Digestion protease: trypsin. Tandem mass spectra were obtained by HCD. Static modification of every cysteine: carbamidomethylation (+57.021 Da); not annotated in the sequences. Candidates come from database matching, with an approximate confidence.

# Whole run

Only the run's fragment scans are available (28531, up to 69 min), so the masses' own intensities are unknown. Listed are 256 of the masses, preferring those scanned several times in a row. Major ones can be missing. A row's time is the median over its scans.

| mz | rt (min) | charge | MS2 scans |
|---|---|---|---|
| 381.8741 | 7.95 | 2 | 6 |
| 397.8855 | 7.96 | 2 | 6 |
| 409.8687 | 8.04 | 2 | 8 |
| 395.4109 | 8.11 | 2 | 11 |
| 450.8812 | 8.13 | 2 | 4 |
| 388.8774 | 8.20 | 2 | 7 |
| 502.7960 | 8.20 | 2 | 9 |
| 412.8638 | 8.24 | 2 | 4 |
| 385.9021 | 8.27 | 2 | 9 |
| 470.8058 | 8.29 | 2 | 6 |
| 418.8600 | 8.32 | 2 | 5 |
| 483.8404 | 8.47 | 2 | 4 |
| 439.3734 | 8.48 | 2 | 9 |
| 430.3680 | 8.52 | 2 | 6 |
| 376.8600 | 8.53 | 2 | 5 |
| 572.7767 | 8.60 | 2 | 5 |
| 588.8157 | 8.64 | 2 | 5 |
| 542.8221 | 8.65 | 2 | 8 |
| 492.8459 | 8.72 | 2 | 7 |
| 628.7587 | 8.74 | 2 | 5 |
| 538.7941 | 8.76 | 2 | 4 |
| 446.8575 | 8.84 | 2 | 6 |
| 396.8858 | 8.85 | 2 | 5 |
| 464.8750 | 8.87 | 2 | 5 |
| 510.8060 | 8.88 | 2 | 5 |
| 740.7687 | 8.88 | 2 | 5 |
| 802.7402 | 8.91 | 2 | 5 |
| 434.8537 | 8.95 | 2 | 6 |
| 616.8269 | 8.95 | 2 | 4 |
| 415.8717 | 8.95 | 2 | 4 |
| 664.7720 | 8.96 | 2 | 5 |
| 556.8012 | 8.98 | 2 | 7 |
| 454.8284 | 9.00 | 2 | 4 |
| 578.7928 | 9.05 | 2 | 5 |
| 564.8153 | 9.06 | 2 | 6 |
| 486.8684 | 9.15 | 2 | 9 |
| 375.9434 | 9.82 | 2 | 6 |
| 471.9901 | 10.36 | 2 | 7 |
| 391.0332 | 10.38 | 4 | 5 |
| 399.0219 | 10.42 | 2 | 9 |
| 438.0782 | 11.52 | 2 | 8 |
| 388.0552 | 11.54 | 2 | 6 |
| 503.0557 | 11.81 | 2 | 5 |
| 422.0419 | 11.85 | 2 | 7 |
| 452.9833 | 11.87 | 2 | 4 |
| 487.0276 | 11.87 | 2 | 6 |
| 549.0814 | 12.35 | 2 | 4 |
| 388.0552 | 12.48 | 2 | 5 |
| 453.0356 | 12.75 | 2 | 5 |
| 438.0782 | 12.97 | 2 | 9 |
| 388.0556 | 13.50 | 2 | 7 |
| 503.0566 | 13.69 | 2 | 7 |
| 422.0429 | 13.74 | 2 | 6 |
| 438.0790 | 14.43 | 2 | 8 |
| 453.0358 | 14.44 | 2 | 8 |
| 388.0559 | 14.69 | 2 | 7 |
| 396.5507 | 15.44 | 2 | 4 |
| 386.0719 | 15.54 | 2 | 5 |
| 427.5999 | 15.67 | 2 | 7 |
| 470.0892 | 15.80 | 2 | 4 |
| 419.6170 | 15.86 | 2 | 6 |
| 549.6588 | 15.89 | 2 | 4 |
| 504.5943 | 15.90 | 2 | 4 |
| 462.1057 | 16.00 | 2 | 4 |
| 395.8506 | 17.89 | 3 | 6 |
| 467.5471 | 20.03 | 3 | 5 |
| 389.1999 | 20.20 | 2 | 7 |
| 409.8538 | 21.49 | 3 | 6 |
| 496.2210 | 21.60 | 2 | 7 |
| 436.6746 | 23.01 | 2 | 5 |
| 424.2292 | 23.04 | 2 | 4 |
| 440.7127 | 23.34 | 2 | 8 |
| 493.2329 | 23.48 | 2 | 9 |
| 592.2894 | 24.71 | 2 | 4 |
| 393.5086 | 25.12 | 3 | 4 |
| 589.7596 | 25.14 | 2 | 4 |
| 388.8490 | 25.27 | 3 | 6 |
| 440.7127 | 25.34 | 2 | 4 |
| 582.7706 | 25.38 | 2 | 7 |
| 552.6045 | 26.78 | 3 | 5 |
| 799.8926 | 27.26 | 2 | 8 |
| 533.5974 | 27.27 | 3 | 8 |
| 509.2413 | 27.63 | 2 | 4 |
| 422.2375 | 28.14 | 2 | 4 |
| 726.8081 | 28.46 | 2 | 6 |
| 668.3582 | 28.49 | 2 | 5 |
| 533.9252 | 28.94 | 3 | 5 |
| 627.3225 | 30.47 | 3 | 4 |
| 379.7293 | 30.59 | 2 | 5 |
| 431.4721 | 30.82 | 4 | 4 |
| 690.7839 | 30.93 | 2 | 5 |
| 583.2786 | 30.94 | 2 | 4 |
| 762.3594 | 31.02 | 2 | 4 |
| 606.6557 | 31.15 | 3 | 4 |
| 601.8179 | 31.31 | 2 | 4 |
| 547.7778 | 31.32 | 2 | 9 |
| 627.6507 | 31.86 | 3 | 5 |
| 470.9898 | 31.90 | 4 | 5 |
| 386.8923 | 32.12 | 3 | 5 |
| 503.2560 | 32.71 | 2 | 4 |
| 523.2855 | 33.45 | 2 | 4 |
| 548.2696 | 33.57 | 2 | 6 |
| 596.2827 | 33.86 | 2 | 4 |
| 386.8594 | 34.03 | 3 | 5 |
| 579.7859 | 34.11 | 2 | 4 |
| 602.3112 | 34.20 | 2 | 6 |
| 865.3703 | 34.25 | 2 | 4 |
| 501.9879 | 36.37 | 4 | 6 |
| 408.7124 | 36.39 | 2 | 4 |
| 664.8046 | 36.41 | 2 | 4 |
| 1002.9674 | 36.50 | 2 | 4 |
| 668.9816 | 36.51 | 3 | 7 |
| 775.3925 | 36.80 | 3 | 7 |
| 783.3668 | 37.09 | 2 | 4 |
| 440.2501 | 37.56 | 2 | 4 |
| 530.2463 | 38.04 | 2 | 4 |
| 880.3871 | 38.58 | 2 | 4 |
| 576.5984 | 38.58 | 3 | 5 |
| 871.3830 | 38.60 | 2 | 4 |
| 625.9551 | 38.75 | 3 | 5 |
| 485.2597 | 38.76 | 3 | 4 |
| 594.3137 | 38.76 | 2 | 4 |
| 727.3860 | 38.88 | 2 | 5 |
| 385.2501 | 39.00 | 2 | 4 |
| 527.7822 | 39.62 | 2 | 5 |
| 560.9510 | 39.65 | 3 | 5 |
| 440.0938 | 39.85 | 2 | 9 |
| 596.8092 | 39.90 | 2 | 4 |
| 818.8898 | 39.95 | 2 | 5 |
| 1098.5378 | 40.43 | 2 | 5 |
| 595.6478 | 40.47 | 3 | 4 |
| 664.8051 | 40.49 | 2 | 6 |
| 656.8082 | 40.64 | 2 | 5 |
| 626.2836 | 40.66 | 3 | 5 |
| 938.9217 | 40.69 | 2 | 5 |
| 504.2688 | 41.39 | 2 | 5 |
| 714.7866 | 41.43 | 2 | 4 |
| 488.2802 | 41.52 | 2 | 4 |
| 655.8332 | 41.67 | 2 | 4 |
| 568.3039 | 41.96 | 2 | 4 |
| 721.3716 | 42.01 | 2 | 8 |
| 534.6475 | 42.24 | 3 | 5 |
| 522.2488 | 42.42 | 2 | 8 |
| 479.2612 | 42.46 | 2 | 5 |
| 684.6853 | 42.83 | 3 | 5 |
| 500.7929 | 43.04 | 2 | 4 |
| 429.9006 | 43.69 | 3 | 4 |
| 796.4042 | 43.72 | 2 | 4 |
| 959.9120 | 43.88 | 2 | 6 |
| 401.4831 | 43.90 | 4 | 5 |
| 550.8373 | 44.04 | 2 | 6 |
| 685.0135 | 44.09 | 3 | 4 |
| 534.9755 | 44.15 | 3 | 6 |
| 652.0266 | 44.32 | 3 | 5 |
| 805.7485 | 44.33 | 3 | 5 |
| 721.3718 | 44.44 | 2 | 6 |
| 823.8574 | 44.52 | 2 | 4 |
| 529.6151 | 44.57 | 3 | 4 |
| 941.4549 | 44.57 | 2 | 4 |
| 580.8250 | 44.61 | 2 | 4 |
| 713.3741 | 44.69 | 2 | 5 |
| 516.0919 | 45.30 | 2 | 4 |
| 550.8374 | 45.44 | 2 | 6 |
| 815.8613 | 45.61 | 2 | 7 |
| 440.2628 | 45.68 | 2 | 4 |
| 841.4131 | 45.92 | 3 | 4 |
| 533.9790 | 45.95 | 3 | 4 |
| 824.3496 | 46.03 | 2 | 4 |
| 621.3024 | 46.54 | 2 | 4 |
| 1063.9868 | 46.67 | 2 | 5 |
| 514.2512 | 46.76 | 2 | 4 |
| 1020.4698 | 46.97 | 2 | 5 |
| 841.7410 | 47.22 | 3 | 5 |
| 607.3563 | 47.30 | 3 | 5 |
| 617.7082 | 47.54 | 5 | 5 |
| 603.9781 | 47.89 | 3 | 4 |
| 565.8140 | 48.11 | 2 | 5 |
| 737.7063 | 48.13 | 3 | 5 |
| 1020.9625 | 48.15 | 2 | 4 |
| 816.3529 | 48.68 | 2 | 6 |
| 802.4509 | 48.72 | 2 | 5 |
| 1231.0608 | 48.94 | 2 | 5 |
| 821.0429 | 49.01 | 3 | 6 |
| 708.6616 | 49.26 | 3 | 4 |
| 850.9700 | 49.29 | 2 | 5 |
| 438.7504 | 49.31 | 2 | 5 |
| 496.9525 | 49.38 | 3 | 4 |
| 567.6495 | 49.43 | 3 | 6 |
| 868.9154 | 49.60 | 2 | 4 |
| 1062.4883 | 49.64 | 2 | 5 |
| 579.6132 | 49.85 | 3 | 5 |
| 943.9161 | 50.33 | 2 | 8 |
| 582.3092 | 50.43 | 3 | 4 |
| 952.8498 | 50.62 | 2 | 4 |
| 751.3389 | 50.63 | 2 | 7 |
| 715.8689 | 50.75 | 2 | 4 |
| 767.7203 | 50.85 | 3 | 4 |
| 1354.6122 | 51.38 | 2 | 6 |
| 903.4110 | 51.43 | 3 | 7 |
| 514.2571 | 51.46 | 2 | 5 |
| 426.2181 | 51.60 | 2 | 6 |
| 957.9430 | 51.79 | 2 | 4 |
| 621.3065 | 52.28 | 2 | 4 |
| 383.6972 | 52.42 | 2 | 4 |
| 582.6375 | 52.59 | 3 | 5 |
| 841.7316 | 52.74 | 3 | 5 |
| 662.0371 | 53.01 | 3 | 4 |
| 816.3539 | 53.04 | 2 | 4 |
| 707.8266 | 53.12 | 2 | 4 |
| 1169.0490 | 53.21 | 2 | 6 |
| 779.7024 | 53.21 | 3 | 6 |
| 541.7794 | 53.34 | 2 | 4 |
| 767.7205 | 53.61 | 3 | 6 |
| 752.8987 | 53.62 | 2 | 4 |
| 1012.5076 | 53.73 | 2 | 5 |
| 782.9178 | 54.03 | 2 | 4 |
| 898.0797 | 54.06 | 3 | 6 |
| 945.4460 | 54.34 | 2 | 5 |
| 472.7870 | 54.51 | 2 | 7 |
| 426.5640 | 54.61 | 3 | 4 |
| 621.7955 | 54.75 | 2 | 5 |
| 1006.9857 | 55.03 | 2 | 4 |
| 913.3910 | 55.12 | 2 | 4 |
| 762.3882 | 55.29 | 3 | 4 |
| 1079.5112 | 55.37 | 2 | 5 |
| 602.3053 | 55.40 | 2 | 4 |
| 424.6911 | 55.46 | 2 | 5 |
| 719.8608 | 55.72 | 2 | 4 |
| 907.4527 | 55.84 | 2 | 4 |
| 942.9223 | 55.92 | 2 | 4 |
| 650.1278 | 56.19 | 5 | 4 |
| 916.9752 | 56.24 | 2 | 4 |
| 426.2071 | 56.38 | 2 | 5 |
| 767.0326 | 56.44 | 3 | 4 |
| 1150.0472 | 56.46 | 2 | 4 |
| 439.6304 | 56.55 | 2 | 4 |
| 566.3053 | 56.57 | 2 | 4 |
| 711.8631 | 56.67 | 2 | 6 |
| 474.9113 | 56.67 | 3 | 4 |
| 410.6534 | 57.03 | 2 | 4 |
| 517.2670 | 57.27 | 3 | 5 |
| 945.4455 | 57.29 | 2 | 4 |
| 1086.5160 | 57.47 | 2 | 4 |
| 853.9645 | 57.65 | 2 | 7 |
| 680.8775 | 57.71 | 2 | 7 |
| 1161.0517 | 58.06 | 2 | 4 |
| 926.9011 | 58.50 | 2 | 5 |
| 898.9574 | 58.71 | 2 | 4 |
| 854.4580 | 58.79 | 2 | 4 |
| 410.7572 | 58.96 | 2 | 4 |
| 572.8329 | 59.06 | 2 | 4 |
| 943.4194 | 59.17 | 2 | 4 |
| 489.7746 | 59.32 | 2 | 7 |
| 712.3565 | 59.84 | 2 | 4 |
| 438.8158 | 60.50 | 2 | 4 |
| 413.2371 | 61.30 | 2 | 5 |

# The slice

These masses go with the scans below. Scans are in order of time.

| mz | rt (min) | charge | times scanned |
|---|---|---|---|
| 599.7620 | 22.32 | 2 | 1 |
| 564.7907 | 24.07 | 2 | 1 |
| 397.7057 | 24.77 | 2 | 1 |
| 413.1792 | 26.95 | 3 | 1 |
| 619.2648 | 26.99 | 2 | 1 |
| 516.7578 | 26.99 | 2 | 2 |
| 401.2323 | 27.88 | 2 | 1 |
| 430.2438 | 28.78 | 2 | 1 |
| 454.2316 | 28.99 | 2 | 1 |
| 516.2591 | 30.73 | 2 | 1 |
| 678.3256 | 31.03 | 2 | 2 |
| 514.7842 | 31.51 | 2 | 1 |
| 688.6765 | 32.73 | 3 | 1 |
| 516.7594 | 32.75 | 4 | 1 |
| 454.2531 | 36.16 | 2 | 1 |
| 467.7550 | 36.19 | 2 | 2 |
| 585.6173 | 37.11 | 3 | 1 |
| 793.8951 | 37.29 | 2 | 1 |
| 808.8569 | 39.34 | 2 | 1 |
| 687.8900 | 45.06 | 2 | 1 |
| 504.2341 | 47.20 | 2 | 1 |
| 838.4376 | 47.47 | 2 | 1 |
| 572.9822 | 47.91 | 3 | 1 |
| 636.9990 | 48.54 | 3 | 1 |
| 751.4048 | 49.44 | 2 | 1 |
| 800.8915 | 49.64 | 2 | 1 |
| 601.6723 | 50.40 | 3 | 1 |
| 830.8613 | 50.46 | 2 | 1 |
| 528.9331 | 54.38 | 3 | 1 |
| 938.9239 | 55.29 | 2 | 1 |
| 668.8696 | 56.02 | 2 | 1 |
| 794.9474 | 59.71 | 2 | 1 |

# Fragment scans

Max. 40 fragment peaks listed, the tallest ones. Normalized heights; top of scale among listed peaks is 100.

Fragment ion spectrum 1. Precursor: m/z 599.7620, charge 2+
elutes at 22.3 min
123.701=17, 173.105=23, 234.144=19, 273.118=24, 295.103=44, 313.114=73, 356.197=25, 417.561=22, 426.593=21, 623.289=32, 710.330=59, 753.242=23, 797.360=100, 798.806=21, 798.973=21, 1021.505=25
Peak assignments: 234.144 = y2 +SK; 623.289 = y7; 710.330 = y8 +S; 797.360 = y9 +S; 313.114 = b3-H2O; 273.118 = internal SNA
First choice: ESNASSSSAGSSK [90%]

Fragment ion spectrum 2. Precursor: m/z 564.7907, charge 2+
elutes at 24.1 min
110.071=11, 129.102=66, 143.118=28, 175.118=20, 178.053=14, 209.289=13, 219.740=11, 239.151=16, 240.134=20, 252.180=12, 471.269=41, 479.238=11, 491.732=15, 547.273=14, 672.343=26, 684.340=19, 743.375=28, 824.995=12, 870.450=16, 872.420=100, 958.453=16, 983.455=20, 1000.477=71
Peak assignments: 175.118 = y1 +R; 471.269 = y5; 672.343 = y7 +SN; 743.375 = y8 +A; 872.420 = y9 +E; 1000.477 = y10 +Q; 983.455 = y10-NH3; 491.732 = y10-H2O++; 239.151 = b2-H2O; 240.134 = b2-NH3
First choice: KQEASNPAGAR [99%]

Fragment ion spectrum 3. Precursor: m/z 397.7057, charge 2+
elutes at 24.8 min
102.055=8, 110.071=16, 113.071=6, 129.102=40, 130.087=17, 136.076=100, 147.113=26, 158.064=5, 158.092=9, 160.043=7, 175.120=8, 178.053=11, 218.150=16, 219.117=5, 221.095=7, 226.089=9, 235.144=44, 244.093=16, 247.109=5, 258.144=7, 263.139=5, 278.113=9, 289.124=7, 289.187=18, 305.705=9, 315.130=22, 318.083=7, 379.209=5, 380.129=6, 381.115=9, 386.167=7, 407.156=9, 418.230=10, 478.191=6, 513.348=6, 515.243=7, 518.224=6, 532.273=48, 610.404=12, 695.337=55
Peak assignments: 147.113 = y1 +K; 218.150 = y2 +A; 289.187 = y3 +A; 418.230 = y4 +E; 532.273 = y5 +N; 695.337 = y6 +Y; 263.139 = b2 +VY; 129.102 = y1-H2O; 130.087 = y1-NH3; 515.243 = y5-NH3; 235.144 = a2; 244.093 = internal NE; 278.113 = internal YN; 315.130 = internal NEA; 386.167 = internal NEAA; 407.156 = internal YNE; 478.191 = internal YNEA; 102.055 = immonium E; 136.076 = immonium Y
First choice: VYNEAAK [99%]

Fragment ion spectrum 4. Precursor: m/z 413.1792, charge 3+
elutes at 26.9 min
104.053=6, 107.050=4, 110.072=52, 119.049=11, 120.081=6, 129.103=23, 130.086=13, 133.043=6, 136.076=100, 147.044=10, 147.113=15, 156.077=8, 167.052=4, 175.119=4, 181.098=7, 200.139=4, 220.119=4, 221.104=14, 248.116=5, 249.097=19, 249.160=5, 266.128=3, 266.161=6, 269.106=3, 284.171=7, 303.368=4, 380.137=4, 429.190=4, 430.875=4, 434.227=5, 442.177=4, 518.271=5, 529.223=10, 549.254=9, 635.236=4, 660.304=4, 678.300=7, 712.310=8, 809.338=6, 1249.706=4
Peak assignments: 147.113 = y1 +K; 284.171 = y2 +H; 518.271 = y4 +SF; 678.300 = y5 +C; 809.338 = y6 +M; 429.190 = b3 +YQH; 129.103 = y1-H2O; 130.086 = y1-NH3; 266.161 = y2-H2O; 529.223 = y8-NH3++; 269.106 = internal HM; 104.053 = immonium M; 110.072 = immonium H; 120.081 = immonium F; 133.043 = immonium C(cam); 136.076 = immonium Y
First choice: YQHMCSFHK [90%]

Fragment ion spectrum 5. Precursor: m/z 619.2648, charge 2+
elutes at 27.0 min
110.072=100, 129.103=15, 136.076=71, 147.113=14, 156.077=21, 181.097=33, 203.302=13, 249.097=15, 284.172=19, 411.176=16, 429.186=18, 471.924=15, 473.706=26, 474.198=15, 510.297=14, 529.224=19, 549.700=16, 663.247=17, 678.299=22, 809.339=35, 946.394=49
The same neutral mass as scan 4, at another charge and at about the same time. Shared peaks include scan 4's b3, y1, y2, y5 and y6.
Peak assignments: 147.113 = y1 +K; 284.172 = y2 +H; 678.299 = y5 +CSF; 809.339 = y6 +M; 946.394 = y7 +H; 473.706 = y7++; 429.186 = b3 +YQH; 129.103 = y1-H2O; 529.224 = y8-NH3++; 411.176 = b3-H2O; 110.072 = immonium H; 136.076 = immonium Y
First choice: YQHMCSFHK [90%]

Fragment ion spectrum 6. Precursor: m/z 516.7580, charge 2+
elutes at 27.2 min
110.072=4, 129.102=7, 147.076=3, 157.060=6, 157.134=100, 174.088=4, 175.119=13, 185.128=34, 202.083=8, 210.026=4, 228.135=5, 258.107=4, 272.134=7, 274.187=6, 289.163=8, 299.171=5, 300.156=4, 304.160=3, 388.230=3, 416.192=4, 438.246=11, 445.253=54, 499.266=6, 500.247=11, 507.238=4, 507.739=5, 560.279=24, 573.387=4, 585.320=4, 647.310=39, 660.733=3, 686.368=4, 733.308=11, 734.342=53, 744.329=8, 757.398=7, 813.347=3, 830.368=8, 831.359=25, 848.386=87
Peak assignments: 175.119 = y1 +R; 289.163 = y2 +N; 388.230 = y3 +V; 445.253 = y4 +G; 560.279 = y5 +N(deam); 647.310 = y6 +S; 734.342 = y7 +S; 848.386 = y8 +N; 185.128 = b2 +AL; 299.171 = b3 +N; 272.134 = y2-NH3; 830.368 = y8-H2O; 831.359 = y8-NH3; 157.134 = a2; 174.088 = internal NS-CO; 202.083 = internal NS; 228.135 = internal LN
First choice: ALNSSN(deam)GVNR [99%]

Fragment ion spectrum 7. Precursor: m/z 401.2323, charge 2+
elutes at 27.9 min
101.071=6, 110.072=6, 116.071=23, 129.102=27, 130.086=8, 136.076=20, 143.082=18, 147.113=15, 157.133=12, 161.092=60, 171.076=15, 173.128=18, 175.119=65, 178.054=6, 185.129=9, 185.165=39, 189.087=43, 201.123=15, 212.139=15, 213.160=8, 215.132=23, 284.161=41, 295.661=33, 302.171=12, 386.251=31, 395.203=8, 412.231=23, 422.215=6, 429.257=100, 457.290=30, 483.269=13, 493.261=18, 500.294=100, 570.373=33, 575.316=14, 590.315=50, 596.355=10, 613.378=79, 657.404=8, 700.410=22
Peak assignments: 175.119 = y1 +R; 429.257 = y3 +PR(cit); 500.294 = y4 +A; 613.378 = y5 +L; 700.410 = y6 +S; 189.087 = b2 +TS; 302.171 = b3 +L; 412.231 = y3-NH3; 483.269 = y4-NH3; 596.355 = y5-NH3; 171.076 = b2-H2O; 284.161 = b3-H2O; 161.092 = a2; 157.133 = internal LA-CO; 173.128 = internal SL-CO; 185.129 = internal LA; 201.123 = internal SL
First choice: TSLAPR(cit)R [90%]

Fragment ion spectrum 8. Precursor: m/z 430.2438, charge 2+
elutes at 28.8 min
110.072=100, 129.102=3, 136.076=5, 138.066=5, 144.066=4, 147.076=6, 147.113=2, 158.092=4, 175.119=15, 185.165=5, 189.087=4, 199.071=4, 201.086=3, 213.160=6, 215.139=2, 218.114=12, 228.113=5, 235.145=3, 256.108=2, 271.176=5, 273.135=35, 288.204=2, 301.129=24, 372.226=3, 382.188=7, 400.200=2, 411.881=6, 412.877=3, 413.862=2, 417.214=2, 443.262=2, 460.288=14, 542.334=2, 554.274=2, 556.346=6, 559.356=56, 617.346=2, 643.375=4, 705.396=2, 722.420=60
Peak assignments: 175.119 = y1 +R; 288.204 = y2 +L; 460.288 = y4 +AT; 559.356 = y5 +V; 722.420 = y6 +Y; 301.129 = b2 +HY; 400.200 = b3 +V; 158.092 = y1-NH3; 271.176 = y2-NH3; 372.226 = y3-NH3; 443.262 = y4-NH3; 542.334 = y5-NH3; 705.396 = y6-NH3; 382.188 = b3-H2O; 554.274 = b5-H2O; 273.135 = a2; 215.139 = internal TL; 110.072 = immonium H; 136.076 = immonium Y
First choice: HYVATLR [99%]

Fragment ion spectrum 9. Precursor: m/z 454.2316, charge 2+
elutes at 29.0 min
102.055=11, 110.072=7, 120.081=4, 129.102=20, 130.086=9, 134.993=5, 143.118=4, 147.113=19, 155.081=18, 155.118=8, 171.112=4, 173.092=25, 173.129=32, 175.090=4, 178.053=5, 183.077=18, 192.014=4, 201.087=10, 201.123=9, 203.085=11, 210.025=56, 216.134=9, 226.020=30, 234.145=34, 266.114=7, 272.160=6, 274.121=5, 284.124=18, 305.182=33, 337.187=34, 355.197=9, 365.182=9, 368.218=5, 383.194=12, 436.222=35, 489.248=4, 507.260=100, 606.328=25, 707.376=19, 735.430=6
Peak assignments: 147.113 = y1 +K; 234.145 = y2 +S; 305.182 = y3 +A; 436.222 = y4 +M; 507.260 = y5 +A; 606.328 = y6 +V; 707.376 = y7 +T; 201.087 = b2 +EA; 129.102 = y1-H2O; 130.086 = y1-NH3; 216.134 = y2-H2O; 489.248 = y5-H2O; 183.077 = b2-H2O; 284.124 = b3-H2O; 383.194 = b4-H2O; 102.055 = a1; 173.092 = a2; 143.118 = internal VA-CO; 171.112 = internal VA; 173.129 = internal TV-CO; 175.090 = internal AM-CO; 201.123 = internal TV; 203.085 = internal AM; 272.160 = internal ATV; 274.121 = internal AMA
First choice: EATVAMASK [99%]

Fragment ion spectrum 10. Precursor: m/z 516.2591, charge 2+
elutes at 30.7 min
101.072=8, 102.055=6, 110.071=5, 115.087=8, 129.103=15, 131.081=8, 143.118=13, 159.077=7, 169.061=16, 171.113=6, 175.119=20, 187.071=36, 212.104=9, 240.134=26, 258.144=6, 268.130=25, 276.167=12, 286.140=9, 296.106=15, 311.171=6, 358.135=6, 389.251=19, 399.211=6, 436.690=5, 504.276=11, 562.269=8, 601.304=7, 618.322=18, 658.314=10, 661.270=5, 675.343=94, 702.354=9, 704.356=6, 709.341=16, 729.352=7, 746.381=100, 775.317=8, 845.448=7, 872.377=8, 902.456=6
Peak assignments: 175.119 = y1 +R; 276.167 = y2 +T; 389.251 = y3 +I; 504.276 = y4 +D; 618.322 = y5 +N; 675.343 = y6 +G; 746.381 = y7 +A; 845.448 = y8 +V; 187.071 = b2 +EG; 286.140 = b3 +V; 658.314 = y6-NH3; 729.352 = y7-NH3; 169.061 = b2-H2O; 268.130 = b3-H2O; 102.055 = a1; 159.077 = a2; 258.144 = a3; 143.118 = internal VA-CO; 171.113 = internal VA; 358.135 = internal AGND
First choice: EGVAGNDITR [99%]

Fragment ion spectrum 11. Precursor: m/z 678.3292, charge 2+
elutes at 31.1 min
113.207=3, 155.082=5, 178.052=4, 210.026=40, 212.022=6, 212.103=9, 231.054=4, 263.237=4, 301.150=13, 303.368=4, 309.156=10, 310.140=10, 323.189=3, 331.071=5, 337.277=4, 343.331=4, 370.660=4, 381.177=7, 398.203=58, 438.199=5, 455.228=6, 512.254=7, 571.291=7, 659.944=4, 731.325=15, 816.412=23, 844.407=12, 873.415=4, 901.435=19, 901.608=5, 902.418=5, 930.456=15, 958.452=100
Peak assignments: 301.150 = y3 +PNA; 398.203 = y4 +P; 455.228 = y5 +G; 512.254 = y6 +G; 571.291 = b5; 731.325 = b6 +C; 844.407 = b7 +I; 901.435 = b8 +G; 958.452 = b9 +G; 381.177 = y4-NH3; 438.199 = y5-NH3; 816.412 = a7; 930.456 = a9; 155.082 = internal GP; 212.103 = internal PN; 309.156 = internal PPN
First choice: RQQSACIGGPPNA [99%]

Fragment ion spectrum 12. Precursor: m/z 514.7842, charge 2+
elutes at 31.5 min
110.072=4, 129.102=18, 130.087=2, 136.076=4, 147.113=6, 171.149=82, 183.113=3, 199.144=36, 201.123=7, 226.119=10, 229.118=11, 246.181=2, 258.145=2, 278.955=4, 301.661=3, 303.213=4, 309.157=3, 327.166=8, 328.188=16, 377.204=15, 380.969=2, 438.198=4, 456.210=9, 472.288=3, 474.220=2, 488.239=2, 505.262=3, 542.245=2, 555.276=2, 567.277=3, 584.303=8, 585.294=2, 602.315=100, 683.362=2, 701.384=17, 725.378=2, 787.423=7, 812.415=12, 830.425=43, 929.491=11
Peak assignments: 147.113 = y1 +K; 377.204 = y3 +TE; 505.262 = y4 +Q; 602.315 = y5 +P; 301.661 = y5++; 701.384 = y6 +V; 830.425 = y7 +E; 929.491 = y8 +V; 199.144 = b2 +VV; 328.188 = b3 +E; 129.102 = y1-H2O; 130.087 = y1-NH3; 258.145 = y2-H2O; 488.239 = y4-NH3; 584.303 = y5-H2O; 585.294 = y5-NH3; 812.415 = y7-H2O; 171.149 = a2; 201.123 = internal VE-CO; 226.119 = internal PQ; 229.118 = internal VE; 309.157 = internal PQT-H2O; 327.166 = internal PQT; 456.210 = internal PQTE
First choice: VVEVPQTEK [99%]

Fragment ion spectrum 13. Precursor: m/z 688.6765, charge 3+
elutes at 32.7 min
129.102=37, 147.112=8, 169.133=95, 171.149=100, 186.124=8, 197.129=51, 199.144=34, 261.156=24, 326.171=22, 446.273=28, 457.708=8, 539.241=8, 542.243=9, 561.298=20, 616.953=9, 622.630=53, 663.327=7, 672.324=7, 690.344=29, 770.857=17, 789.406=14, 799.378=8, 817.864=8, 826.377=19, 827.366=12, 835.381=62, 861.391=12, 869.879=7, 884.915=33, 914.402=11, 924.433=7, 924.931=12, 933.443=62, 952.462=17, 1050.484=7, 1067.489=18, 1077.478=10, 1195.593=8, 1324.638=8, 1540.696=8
Peak assignments: 147.112 = y1 +K; 261.156 = y2 +N; 446.273 = y4 +GK; 561.298 = y5 +D; 690.344 = y6 +E; 789.406 = y7 +V; 952.462 = y8 +Y; 1067.489 = y9 +D; 1195.593 = y10 +K; 1324.638 = y11 +E; 1540.696 = y13 +SE; 770.857 = y13++; 835.381 = y14++ +E; 884.915 = y15++ +V; 933.443 = y16++ +P; 622.630 = y16+++; 199.144 = b2 +VV; 129.102 = y1-H2O; 672.324 = y6-H2O; 1050.484 = y9-NH3; 826.377 = y14-H2O++; 924.433 = y16-H2O++; 924.931 = y16-NH3++; 171.149 = a2; 169.133 = internal VP-CO; 186.124 = internal GK; 197.129 = internal VP; 326.171 = internal PVE; 542.243 = internal PVESE
First choice: VVPVESEEKDYVEDGKNK [99%]

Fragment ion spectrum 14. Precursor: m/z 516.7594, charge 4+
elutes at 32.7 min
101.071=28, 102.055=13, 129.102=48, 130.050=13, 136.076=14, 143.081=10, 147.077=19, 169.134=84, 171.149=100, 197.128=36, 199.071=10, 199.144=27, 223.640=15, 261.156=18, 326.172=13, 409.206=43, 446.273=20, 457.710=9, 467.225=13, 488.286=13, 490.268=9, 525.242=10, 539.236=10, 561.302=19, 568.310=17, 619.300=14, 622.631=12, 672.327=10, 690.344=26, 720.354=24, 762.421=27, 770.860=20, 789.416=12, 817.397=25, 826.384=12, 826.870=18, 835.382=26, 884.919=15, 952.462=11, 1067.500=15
Same neutral mass as scan 13, at another charge and at about the same time. Recurring here: that scan's y5, y6, y7, y9, y13++, y14++, y15++ and y16+++.
Peak assignments: 261.156 = y2 +NK; 446.273 = y4 +GK; 223.640 = y4++; 561.302 = y5 +D; 690.344 = y6 +E; 789.416 = y7 +V; 1067.500 = y9 +DY; 770.860 = y13++; 835.382 = y14++ +E; 884.919 = y15++ +V; 622.631 = y16+++ +P; 467.225 = y16++++; 199.144 = b2 +VV; 129.102 = y1-H2O; 672.327 = y6-H2O; 826.384 = y14-H2O++; 826.870 = y14-NH3++; 171.149 = a2; 169.134 = internal VP-CO; 197.128 = internal VP; 326.172 = internal PVE; 102.055 = immonium E; 136.076 = immonium Y
First choice: VVPVESEEKDYVEDGKNK [99%]

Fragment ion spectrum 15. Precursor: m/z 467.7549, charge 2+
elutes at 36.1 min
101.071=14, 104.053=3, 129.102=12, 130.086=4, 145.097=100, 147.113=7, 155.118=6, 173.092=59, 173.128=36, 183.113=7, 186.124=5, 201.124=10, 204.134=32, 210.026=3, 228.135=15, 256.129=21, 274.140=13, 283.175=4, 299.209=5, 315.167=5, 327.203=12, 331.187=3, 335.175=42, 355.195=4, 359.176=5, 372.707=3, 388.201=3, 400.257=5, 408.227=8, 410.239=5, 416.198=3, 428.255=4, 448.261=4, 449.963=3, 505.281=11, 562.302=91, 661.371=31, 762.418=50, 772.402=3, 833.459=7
Peak assignments: 147.113 = y1 +K; 204.134 = y2 +G; 335.175 = y3 +M; 448.261 = y4 +I; 505.281 = y5 +G; 562.302 = y6 +G; 661.371 = y7 +V; 331.187 = y7++; 762.418 = y8 +T; 833.459 = y9 +A; 173.092 = b2 +TA; 274.140 = b3 +T; 129.102 = y1-H2O; 130.086 = y1-NH3; 186.124 = y2-H2O; 372.707 = y8-H2O++; 408.227 = y9-H2O++; 256.129 = b3-H2O; 355.195 = b4-H2O; 145.097 = a2; 173.128 = internal TV-CO; 183.113 = internal TV-H2O; 201.124 = internal TV; 228.135 = internal GGI; 315.167 = internal TVGG; 327.203 = internal VGGI; 359.176 = internal GGIM; 104.053 = immonium M
First choice: TATVGGIMGK [99%]

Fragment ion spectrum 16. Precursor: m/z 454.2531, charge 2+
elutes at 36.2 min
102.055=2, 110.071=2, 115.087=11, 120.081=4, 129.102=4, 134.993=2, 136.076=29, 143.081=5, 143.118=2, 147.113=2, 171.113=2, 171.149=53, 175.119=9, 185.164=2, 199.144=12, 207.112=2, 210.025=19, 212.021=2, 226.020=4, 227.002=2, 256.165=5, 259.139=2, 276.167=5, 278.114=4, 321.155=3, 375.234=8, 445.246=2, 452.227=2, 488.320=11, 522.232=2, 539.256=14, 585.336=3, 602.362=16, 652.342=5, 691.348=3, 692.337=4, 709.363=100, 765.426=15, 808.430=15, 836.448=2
Peak assignments: 175.119 = y1 +R; 452.227 = y3 +NY; 539.256 = y4 +S; 652.342 = y5 +L; 709.363 = y6 +G; 808.430 = y7 +V; 199.144 = b2 +VV; 256.165 = b3 +G; 321.155 = y2-NH3; 522.232 = y4-NH3; 691.348 = y6-H2O; 692.337 = y6-NH3; 171.149 = a2; 445.246 = parent-H2O++; 143.118 = internal GL-CO; 171.113 = internal GL; 278.114 = internal NY; 136.076 = immonium Y
First choice: VVGLSNYR [99%]

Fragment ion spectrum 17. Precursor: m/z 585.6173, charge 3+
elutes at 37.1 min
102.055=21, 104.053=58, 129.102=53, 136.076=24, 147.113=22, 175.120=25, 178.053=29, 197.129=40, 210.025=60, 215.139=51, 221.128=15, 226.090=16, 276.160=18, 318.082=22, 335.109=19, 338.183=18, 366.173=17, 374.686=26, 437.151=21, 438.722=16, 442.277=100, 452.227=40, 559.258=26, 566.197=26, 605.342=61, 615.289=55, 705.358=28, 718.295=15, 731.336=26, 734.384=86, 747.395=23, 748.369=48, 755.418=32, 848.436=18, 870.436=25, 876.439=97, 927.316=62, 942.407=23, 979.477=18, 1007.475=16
Peak assignments: 147.113 = y1 +K; 748.369 = y6; 374.686 = y6++; 747.395 = b7; 876.439 = b8 +E; 438.722 = b8++; 1007.475 = b9 +M; 129.102 = y1-H2O; 731.336 = y6-NH3; 366.173 = y6-NH3++; 102.055 = immonium E; 104.053 = immonium M
First choice: MPRPPPAEMPESMR(cit)K [30%]

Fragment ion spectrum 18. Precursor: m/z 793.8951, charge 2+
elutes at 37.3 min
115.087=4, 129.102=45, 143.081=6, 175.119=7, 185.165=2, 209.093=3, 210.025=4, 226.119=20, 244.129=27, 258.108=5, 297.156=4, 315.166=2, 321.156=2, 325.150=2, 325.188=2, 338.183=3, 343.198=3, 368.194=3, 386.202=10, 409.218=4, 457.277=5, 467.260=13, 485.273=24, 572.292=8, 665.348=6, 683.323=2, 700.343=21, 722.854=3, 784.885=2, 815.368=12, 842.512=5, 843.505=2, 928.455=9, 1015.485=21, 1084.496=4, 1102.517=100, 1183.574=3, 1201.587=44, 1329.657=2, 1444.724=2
Peak assignments: 175.119 = y1 +R; 338.183 = y2 +Y; 409.218 = y3 +A; 700.343 = y5 +QY; 815.368 = y6 +D; 928.455 = y7 +L; 1102.517 = y9 +SS; 1201.587 = y10 +V; 665.348 = y11++ +K; 1444.724 = y12 +D; 722.854 = y12++; 143.081 = b2 +AA; 258.108 = b3 +D; 386.202 = b4 +K; 485.273 = b5 +V; 321.156 = y2-NH3; 683.323 = y5-NH3; 1084.496 = y9-H2O; 1183.574 = y10-H2O; 368.194 = b4-H2O; 467.260 = b5-H2O; 115.087 = a2; 457.277 = a5; 784.885 = parent-H2O++; 244.129 = internal DK; 315.166 = internal ADK; 343.198 = internal DKV
First choice: AADKVSSLDQYAYR [99%]

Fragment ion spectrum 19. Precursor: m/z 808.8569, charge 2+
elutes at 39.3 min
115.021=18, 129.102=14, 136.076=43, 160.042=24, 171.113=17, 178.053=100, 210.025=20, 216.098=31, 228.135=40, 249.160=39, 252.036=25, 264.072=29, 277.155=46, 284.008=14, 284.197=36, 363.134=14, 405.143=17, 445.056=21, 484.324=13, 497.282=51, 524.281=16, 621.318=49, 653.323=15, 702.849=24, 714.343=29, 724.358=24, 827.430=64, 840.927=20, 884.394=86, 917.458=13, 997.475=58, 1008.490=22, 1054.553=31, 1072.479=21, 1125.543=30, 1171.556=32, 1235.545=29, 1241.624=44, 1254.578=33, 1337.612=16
Peak assignments: 524.281 = y4; 653.323 = y5 +E; 724.358 = y6 +A; 884.394 = y7 +C; 997.475 = y8 +I; 1125.543 = y9 +Q; 1254.578 = y10 +E; 216.098 = b2 +SQ; 363.134 = b3 +M(ox); 1337.612 = y11-CH4SO; 405.143 = internal QM(ox)E
First choice: SQM(ox)EQICAETFTR [99%]
Likely also present: VALVYGQM(ox)NEPPGAR [z=2] - 171.113 = b2; 284.197 = b3; 497.282 = y5; 1072.479 = y10; 1235.545 = y11

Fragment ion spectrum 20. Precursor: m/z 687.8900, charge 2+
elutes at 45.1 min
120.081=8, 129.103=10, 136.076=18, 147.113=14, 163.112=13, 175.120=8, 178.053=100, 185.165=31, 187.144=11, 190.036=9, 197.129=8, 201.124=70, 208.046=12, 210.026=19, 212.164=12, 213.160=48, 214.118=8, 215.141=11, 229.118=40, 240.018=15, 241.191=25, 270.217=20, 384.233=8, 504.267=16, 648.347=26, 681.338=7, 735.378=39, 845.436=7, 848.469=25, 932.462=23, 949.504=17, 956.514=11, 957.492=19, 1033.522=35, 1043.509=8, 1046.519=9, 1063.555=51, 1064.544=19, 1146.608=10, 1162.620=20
Peak assignments: 175.120 = y1 +R; 648.347 = y5; 735.378 = y6 +S; 848.469 = y7 +L; 949.504 = y8 +T; 1063.555 = y9 +N; 1162.620 = y10 +V; 213.160 = b2 +VL; 1046.519 = y9-NH3; 185.165 = a2; 136.076 = immonium Y
First choice: VLVNTLSPNVYR [99%]

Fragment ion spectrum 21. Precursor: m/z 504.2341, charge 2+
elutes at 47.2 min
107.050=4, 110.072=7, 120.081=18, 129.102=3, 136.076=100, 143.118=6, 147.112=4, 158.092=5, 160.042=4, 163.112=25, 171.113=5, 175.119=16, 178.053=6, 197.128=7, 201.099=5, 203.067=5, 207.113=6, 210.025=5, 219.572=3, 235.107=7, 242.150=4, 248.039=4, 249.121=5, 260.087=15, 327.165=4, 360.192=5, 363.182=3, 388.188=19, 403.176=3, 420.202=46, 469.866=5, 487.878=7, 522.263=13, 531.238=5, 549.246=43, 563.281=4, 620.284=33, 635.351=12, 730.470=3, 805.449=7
Peak assignments: 175.119 = y1 +R; 363.182 = y3 +GM; 420.202 = y4 +G; 549.246 = y5 +E; 620.284 = y6 +A; 388.188 = b3 +(pyro)-QLY; 158.092 = y1-NH3; 403.176 = y4-NH3; 531.238 = y5-H2O; 207.113 = b2-H2O; 197.128 = a2; 360.192 = a3; 235.107 = internal YA; 136.076 = immonium Y
First choice: (pyro)-QLYAEGGMR [99%]

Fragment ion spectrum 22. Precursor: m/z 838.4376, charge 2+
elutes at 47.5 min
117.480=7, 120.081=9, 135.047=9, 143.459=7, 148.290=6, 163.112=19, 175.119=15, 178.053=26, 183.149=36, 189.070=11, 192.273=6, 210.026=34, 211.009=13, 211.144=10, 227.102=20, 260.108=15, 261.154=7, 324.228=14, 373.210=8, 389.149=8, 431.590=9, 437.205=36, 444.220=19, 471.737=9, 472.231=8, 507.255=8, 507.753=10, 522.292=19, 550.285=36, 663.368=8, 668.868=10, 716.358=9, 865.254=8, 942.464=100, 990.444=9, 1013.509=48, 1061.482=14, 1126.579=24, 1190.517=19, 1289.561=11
Peak assignments: 175.119 = y1 +R; 444.220 = y4 +PGD; 716.358 = y7 +GSK; 942.464 = y9 +PE; 471.737 = y9++; 1013.509 = y10 +A; 507.255 = y10++; 1126.579 = y11 +L; 668.868 = y13++ +PL; 437.205 = b4; 550.285 = b5 +L; 663.368 = b6 +L; 522.292 = a5; 183.149 = internal PL-CO; 211.144 = internal PL; 227.102 = internal EP; 324.228 = internal PLL
First choice: (pyro)-QVEPLLAPEGSKPGDR [99%]

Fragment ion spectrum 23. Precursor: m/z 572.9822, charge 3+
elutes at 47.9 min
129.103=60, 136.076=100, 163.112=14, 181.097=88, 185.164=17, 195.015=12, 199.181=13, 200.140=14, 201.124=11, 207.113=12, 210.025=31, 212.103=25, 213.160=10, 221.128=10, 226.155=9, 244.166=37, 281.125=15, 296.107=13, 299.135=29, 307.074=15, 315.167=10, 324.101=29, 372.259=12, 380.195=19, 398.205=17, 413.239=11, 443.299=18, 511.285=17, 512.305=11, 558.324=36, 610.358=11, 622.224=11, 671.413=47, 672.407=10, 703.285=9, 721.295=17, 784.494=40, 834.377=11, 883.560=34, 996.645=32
Peak assignments: 244.166 = y2 +PK; 372.259 = y3 +K; 443.299 = y4 +A; 558.324 = y5 +D; 671.413 = y6 +I; 784.494 = y7 +I; 883.560 = y8 +V; 996.645 = y9 +L; 324.101 = b2 +YC; 622.224 = b5 +PNS; 721.295 = b6 +V; 834.377 = b7 +L; 129.103 = y1-H2O; 226.155 = y2-H2O; 703.285 = b6-H2O; 296.107 = a2; 185.164 = internal VL-CO; 200.140 = internal AK; 212.103 = internal PN; 213.160 = internal VL; 281.125 = internal PNS-H2O; 299.135 = internal PNS; 315.167 = internal DAK; 398.205 = internal PNSV; 413.239 = internal IIDA; 511.285 = internal PNSVL; 610.358 = internal PNSVLV; 136.076 = immonium Y
First choice: YCPNSVLVIIDAKPK [99%]

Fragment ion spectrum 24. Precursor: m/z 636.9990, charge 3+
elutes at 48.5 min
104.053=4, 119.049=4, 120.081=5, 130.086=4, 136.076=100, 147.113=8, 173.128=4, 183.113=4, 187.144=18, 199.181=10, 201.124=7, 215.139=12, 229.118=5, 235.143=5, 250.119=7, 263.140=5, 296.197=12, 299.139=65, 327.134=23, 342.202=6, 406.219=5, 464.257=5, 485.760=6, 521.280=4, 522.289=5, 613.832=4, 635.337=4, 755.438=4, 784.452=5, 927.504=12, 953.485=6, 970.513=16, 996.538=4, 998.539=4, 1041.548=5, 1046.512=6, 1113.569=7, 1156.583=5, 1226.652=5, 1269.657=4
Peak assignments: 147.113 = y1 +K; 522.289 = y4 +DFI; 970.513 = y8; 485.760 = y8++; 1041.548 = y9 +A; 521.280 = y9++; 1156.583 = y10 +D; 1269.657 = y11 +I; 635.337 = y11++; 327.134 = b2 +YY; 130.086 = y1-NH3; 953.485 = y8-NH3; 299.139 = a2; 173.128 = internal VT-CO; 183.113 = internal VT-H2O; 187.144 = internal TI-CO; 201.124 = internal VT; 215.139 = internal TI; 229.118 = internal ID; 235.143 = internal YV-CO; 263.140 = internal YV; 342.202 = internal IID; 120.081 = immonium F; 136.076 = immonium Y
First choice: YYVTIIDAPGHR(cit)DFIK [40%]

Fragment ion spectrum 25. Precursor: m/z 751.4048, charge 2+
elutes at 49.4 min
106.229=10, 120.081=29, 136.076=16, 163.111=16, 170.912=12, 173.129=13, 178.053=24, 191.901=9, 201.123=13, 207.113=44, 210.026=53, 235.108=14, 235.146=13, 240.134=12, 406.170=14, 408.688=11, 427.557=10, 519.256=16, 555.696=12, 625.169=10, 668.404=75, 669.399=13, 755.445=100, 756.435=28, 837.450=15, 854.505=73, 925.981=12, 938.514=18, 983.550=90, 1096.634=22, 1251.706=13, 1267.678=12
Peak assignments: 668.404 = y6; 755.445 = y7 +S; 854.505 = y8 +V; 983.550 = y9 +E; 1096.634 = y10 +L; 1267.678 = y12 +GN; 235.108 = b2 +SF; 406.170 = b4 +GN; 519.256 = b5 +L; 207.113 = a2; 173.129 = internal VT-CO; 201.123 = internal VT; 120.081 = immonium F
First choice: SFGNLEVSPPVTVR [90%]

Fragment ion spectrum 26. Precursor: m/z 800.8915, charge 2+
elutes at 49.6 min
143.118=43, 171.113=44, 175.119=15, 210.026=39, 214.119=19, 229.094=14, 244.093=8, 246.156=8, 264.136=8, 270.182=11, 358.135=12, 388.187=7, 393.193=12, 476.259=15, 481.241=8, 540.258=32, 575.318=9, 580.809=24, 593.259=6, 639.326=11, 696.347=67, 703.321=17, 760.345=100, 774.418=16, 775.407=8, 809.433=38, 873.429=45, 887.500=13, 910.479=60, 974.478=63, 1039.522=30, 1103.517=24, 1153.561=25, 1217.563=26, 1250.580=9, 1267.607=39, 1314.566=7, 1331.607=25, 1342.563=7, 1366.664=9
Peak assignments: 175.119 = y1 +R; 246.156 = y2 +A; 393.193 = y3 +M(ox); 540.258 = y4 +F; 703.321 = y5 +Y; 760.345 = y6 +G; 873.429 = y7 +L; 974.478 = y8 +T; 1103.517 = y9 +E; 1217.563 = y10 +N; 1331.607 = y11 +N; 171.113 = b2 +GI; 270.182 = b3 +V; 476.259 = y4-CH4SO; 639.326 = y5-CH4SO; 696.347 = y6-CH4SO; 809.433 = y7-CH4SO; 910.479 = y8-CH4SO; 1039.522 = y9-CH4SO; 1153.561 = y10-CH4SO; 1267.607 = y11-CH4SO; 481.241 = b5-NH3; 143.118 = a2; 214.119 = internal VN; 229.094 = internal NN; 244.093 = internal NE; 358.135 = internal NNE
First choice: GIVNNETLGYFM(ox)AR [99%]

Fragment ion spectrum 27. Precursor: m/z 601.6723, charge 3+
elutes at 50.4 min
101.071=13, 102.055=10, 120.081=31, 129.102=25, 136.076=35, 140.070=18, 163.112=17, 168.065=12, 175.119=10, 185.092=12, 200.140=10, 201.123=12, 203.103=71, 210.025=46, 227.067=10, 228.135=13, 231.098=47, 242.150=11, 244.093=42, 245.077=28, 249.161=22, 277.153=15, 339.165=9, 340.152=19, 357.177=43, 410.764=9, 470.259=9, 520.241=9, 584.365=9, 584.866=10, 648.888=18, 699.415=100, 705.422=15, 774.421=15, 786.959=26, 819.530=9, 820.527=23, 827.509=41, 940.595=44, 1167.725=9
Peak assignments: 175.119 = y1 +R; 699.415 = y6; 827.509 = y7 +K; 940.595 = y8 +I; 1167.725 = y10 +NI; 584.365 = y10++; 648.888 = y11++ +E; 705.422 = y12++ +L; 786.959 = y13++ +Y; 231.098 = b2 +TE; 203.103 = a2; 185.092 = internal PS; 200.140 = internal NI-CO; 201.123 = internal SL; 228.135 = internal NI; 244.093 = internal EN; 249.161 = internal YL-CO; 277.153 = internal YL; 339.165 = internal LEN-H2O; 357.177 = internal LEN; 470.259 = internal LENI; 520.241 = internal YLEN; 102.055 = immonium E; 136.076 = immonium Y; 584.866 = y10++ M+1
First choice: TEYLENIIKPSLINR [99%]

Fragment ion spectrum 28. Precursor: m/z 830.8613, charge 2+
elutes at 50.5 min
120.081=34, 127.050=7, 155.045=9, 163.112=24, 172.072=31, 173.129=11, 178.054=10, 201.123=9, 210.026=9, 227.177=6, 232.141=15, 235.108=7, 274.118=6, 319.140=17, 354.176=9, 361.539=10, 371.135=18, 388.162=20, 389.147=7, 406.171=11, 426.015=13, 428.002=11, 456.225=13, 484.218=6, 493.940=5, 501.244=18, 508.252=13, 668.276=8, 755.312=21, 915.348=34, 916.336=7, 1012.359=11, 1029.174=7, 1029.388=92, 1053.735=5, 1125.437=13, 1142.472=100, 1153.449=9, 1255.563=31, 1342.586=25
Peak assignments: 232.141 = y2 +GR; 508.252 = y4 +FE; 668.276 = y5 +C; 755.312 = y6 +S; 915.348 = y7 +C; 1029.388 = y8 +N; 1142.472 = y9 +L; 1255.563 = y10 +I; 1342.586 = y11 +S; 172.072 = b2 +GN; 319.140 = b3 +F; 406.171 = b4 +S; 1012.359 = y8-NH3; 1125.437 = y9-NH3; 155.045 = b2-NH3; 388.162 = b4-H2O; 389.147 = b4-NH3; 501.244 = b5-H2O; 173.129 = internal SI-CO; 201.123 = internal SI; 227.177 = internal IL; 235.108 = internal FS; 120.081 = immonium F
First choice: GNFSILNCSCFEGR [99%]

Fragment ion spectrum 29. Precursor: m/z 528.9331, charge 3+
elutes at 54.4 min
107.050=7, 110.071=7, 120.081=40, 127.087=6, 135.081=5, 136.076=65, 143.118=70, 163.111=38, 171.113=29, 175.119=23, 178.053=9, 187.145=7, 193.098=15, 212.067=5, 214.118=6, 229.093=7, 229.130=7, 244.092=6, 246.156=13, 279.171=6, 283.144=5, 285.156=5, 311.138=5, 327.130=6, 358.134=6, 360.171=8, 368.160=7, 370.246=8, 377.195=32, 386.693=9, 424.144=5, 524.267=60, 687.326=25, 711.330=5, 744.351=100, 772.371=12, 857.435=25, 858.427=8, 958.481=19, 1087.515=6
Relative to scan 26, the neutral mass is about 15.99 Da lighter. Shared peaks include that scan's b2, y1 and y2. Shifted by that mass: that scan's y3 to 377.195, y4 to 524.267, y5 to 687.326, y6 to 744.351, y7 to 857.435.
Peak assignments: 175.119 = y1 +R; 246.156 = y2 +A; 377.195 = y3 +M; 524.267 = y4 +F; 687.326 = y5 +Y; 744.351 = y6 +G; 857.435 = y7 +L; 958.481 = y8 +T; 1087.515 = y9 +E; 171.113 = b2 +GI; 229.130 = y2-NH3; 360.171 = y3-NH3; 711.330 = b7-NH3; 143.118 = a2; 214.118 = internal VN; 229.093 = internal NN; 244.092 = internal NE; 283.144 = internal YF-CO; 311.138 = internal YF; 358.134 = internal NNE; 368.160 = internal GYF; 120.081 = immonium F; 136.076 = immonium Y
First choice: GIVNNETLGYFMAR [99%]

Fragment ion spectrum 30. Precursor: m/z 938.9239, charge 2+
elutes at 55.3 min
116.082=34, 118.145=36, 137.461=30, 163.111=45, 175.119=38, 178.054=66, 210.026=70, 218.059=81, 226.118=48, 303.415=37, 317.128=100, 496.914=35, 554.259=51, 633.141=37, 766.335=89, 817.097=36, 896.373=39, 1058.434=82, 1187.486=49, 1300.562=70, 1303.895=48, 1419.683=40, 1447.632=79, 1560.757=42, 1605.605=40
Peak assignments: 175.119 = y1 +R; 554.259 = y4 +SYE; 766.335 = y6 +PD; 1058.434 = y8 +YE; 1187.486 = y9 +E; 1300.562 = y10 +L; 1447.632 = y11 +F; 218.059 = b2 +GC; 317.128 = b3 +V
First choice: GCVIFLEYEPDSYER [99%]

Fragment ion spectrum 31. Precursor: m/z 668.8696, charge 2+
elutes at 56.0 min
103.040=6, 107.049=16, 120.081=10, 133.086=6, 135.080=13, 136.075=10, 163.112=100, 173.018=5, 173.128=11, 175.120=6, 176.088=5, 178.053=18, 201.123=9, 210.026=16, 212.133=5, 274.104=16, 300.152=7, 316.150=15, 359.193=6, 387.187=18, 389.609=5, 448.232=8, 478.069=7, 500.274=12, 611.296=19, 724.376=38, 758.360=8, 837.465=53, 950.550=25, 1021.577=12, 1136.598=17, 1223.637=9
Peak assignments: 175.120 = y1 +R; 448.232 = y3 +CL; 611.296 = y4 +Y; 724.376 = y5 +L; 837.465 = y6 +I; 950.550 = y7 +L; 1021.577 = y8 +A; 1136.598 = y9 +D; 1223.637 = y10 +S; 201.123 = b2 +IS; 316.150 = b3 +D; 387.187 = b4 +A; 500.274 = b5 +L; 173.128 = a2; 359.193 = a4; 274.104 = internal SDA; 300.152 = internal DAL; 136.075 = immonium Y
First choice: ISDALILYCLR [99%]

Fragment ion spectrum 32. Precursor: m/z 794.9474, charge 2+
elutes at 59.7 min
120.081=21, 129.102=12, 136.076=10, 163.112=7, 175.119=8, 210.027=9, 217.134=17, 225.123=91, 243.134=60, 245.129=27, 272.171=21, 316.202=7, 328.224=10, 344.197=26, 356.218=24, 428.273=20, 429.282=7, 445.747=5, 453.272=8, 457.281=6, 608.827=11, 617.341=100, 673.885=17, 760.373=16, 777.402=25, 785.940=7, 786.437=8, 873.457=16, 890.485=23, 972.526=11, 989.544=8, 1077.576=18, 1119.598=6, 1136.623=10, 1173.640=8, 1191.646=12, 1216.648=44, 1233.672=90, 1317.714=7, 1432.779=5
Peak assignments: 175.119 = y1 +R; 272.171 = y2 +P; 428.273 = y3 +R; 777.402 = y6 +GYE; 890.485 = y7 +L; 445.747 = y7++; 989.544 = y8 +V; 1136.623 = y9 +F; 1233.672 = y10 +P; 617.341 = y10++; 673.885 = y11++ +L; 243.134 = b2 +(ac)-SL; 356.218 = b3 +L; 453.272 = b4 +P; 1317.714 = b11; 760.373 = y6-NH3; 873.457 = y7-NH3; 972.526 = y8-NH3; 1119.598 = y9-NH3; 1216.648 = y10-NH3; 608.827 = y10-NH3++; 225.123 = b2-H2O; 328.224 = a3; 785.940 = parent-H2O++; 786.437 = parent-NH3++; 217.134 = internal PF-CO; 245.129 = internal PF; 344.197 = internal PFV; 457.281 = internal LPFV; 120.081 = immonium F; 136.076 = immonium Y
First choice: (ac)-SLLPFVLGYERPR [99%]

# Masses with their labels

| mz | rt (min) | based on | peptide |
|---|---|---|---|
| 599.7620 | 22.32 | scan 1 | ESNASSSSAGSSK |
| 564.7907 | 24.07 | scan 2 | KQEASNPAGAR |
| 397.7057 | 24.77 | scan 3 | VYNEAAK |
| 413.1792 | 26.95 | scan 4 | YQHMCSFHK |
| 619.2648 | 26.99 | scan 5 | YQHMCSFHK |
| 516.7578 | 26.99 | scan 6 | ALNSSN(deam)GVNR |
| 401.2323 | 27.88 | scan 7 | TSLAPR(cit)R |
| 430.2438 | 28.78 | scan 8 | HYVATLR |
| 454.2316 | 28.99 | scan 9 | EATVAMASK |
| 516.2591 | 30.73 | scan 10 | EGVAGNDITR |
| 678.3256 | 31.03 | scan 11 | RQQSACIGGPPNA |
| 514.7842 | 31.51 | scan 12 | VVEVPQTEK |
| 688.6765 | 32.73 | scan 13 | VVPVESEEKDYVEDGKNK |
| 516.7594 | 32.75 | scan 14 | VVPVESEEKDYVEDGKNK |
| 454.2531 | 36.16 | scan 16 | VVGLSNYR |
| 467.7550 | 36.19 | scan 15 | TATVGGIMGK |
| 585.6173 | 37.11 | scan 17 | MPRPPPAEMPESMR(cit)K (only a guess) |
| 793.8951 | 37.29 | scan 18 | AADKVSSLDQYAYR |
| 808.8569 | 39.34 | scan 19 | SQM(ox)EQICAETFTR |
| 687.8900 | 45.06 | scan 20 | VLVNTLSPNVYR |
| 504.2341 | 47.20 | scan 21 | (pyro)-QLYAEGGMR |
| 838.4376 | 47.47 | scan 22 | (pyro)-QVEPLLAPEGSKPGDR |
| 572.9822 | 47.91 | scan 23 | YCPNSVLVIIDAKPK |
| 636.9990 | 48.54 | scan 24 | YYVTIIDAPGHR(cit)DFIK (only a guess) |
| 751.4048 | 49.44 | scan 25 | SFGNLEVSPPVTVR |
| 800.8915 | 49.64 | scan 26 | GIVNNETLGYFM(ox)AR |
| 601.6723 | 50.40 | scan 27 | TEYLENIIKPSLINR |
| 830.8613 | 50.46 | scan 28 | GNFSILNCSCFEGR |
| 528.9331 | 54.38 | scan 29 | GIVNNETLGYFMAR |
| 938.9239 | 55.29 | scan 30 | GCVIFLEYEPDSYER |
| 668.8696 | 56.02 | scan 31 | ISDALILYCLR |
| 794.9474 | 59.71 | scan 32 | (ac)-SLLPFVLGYERPR |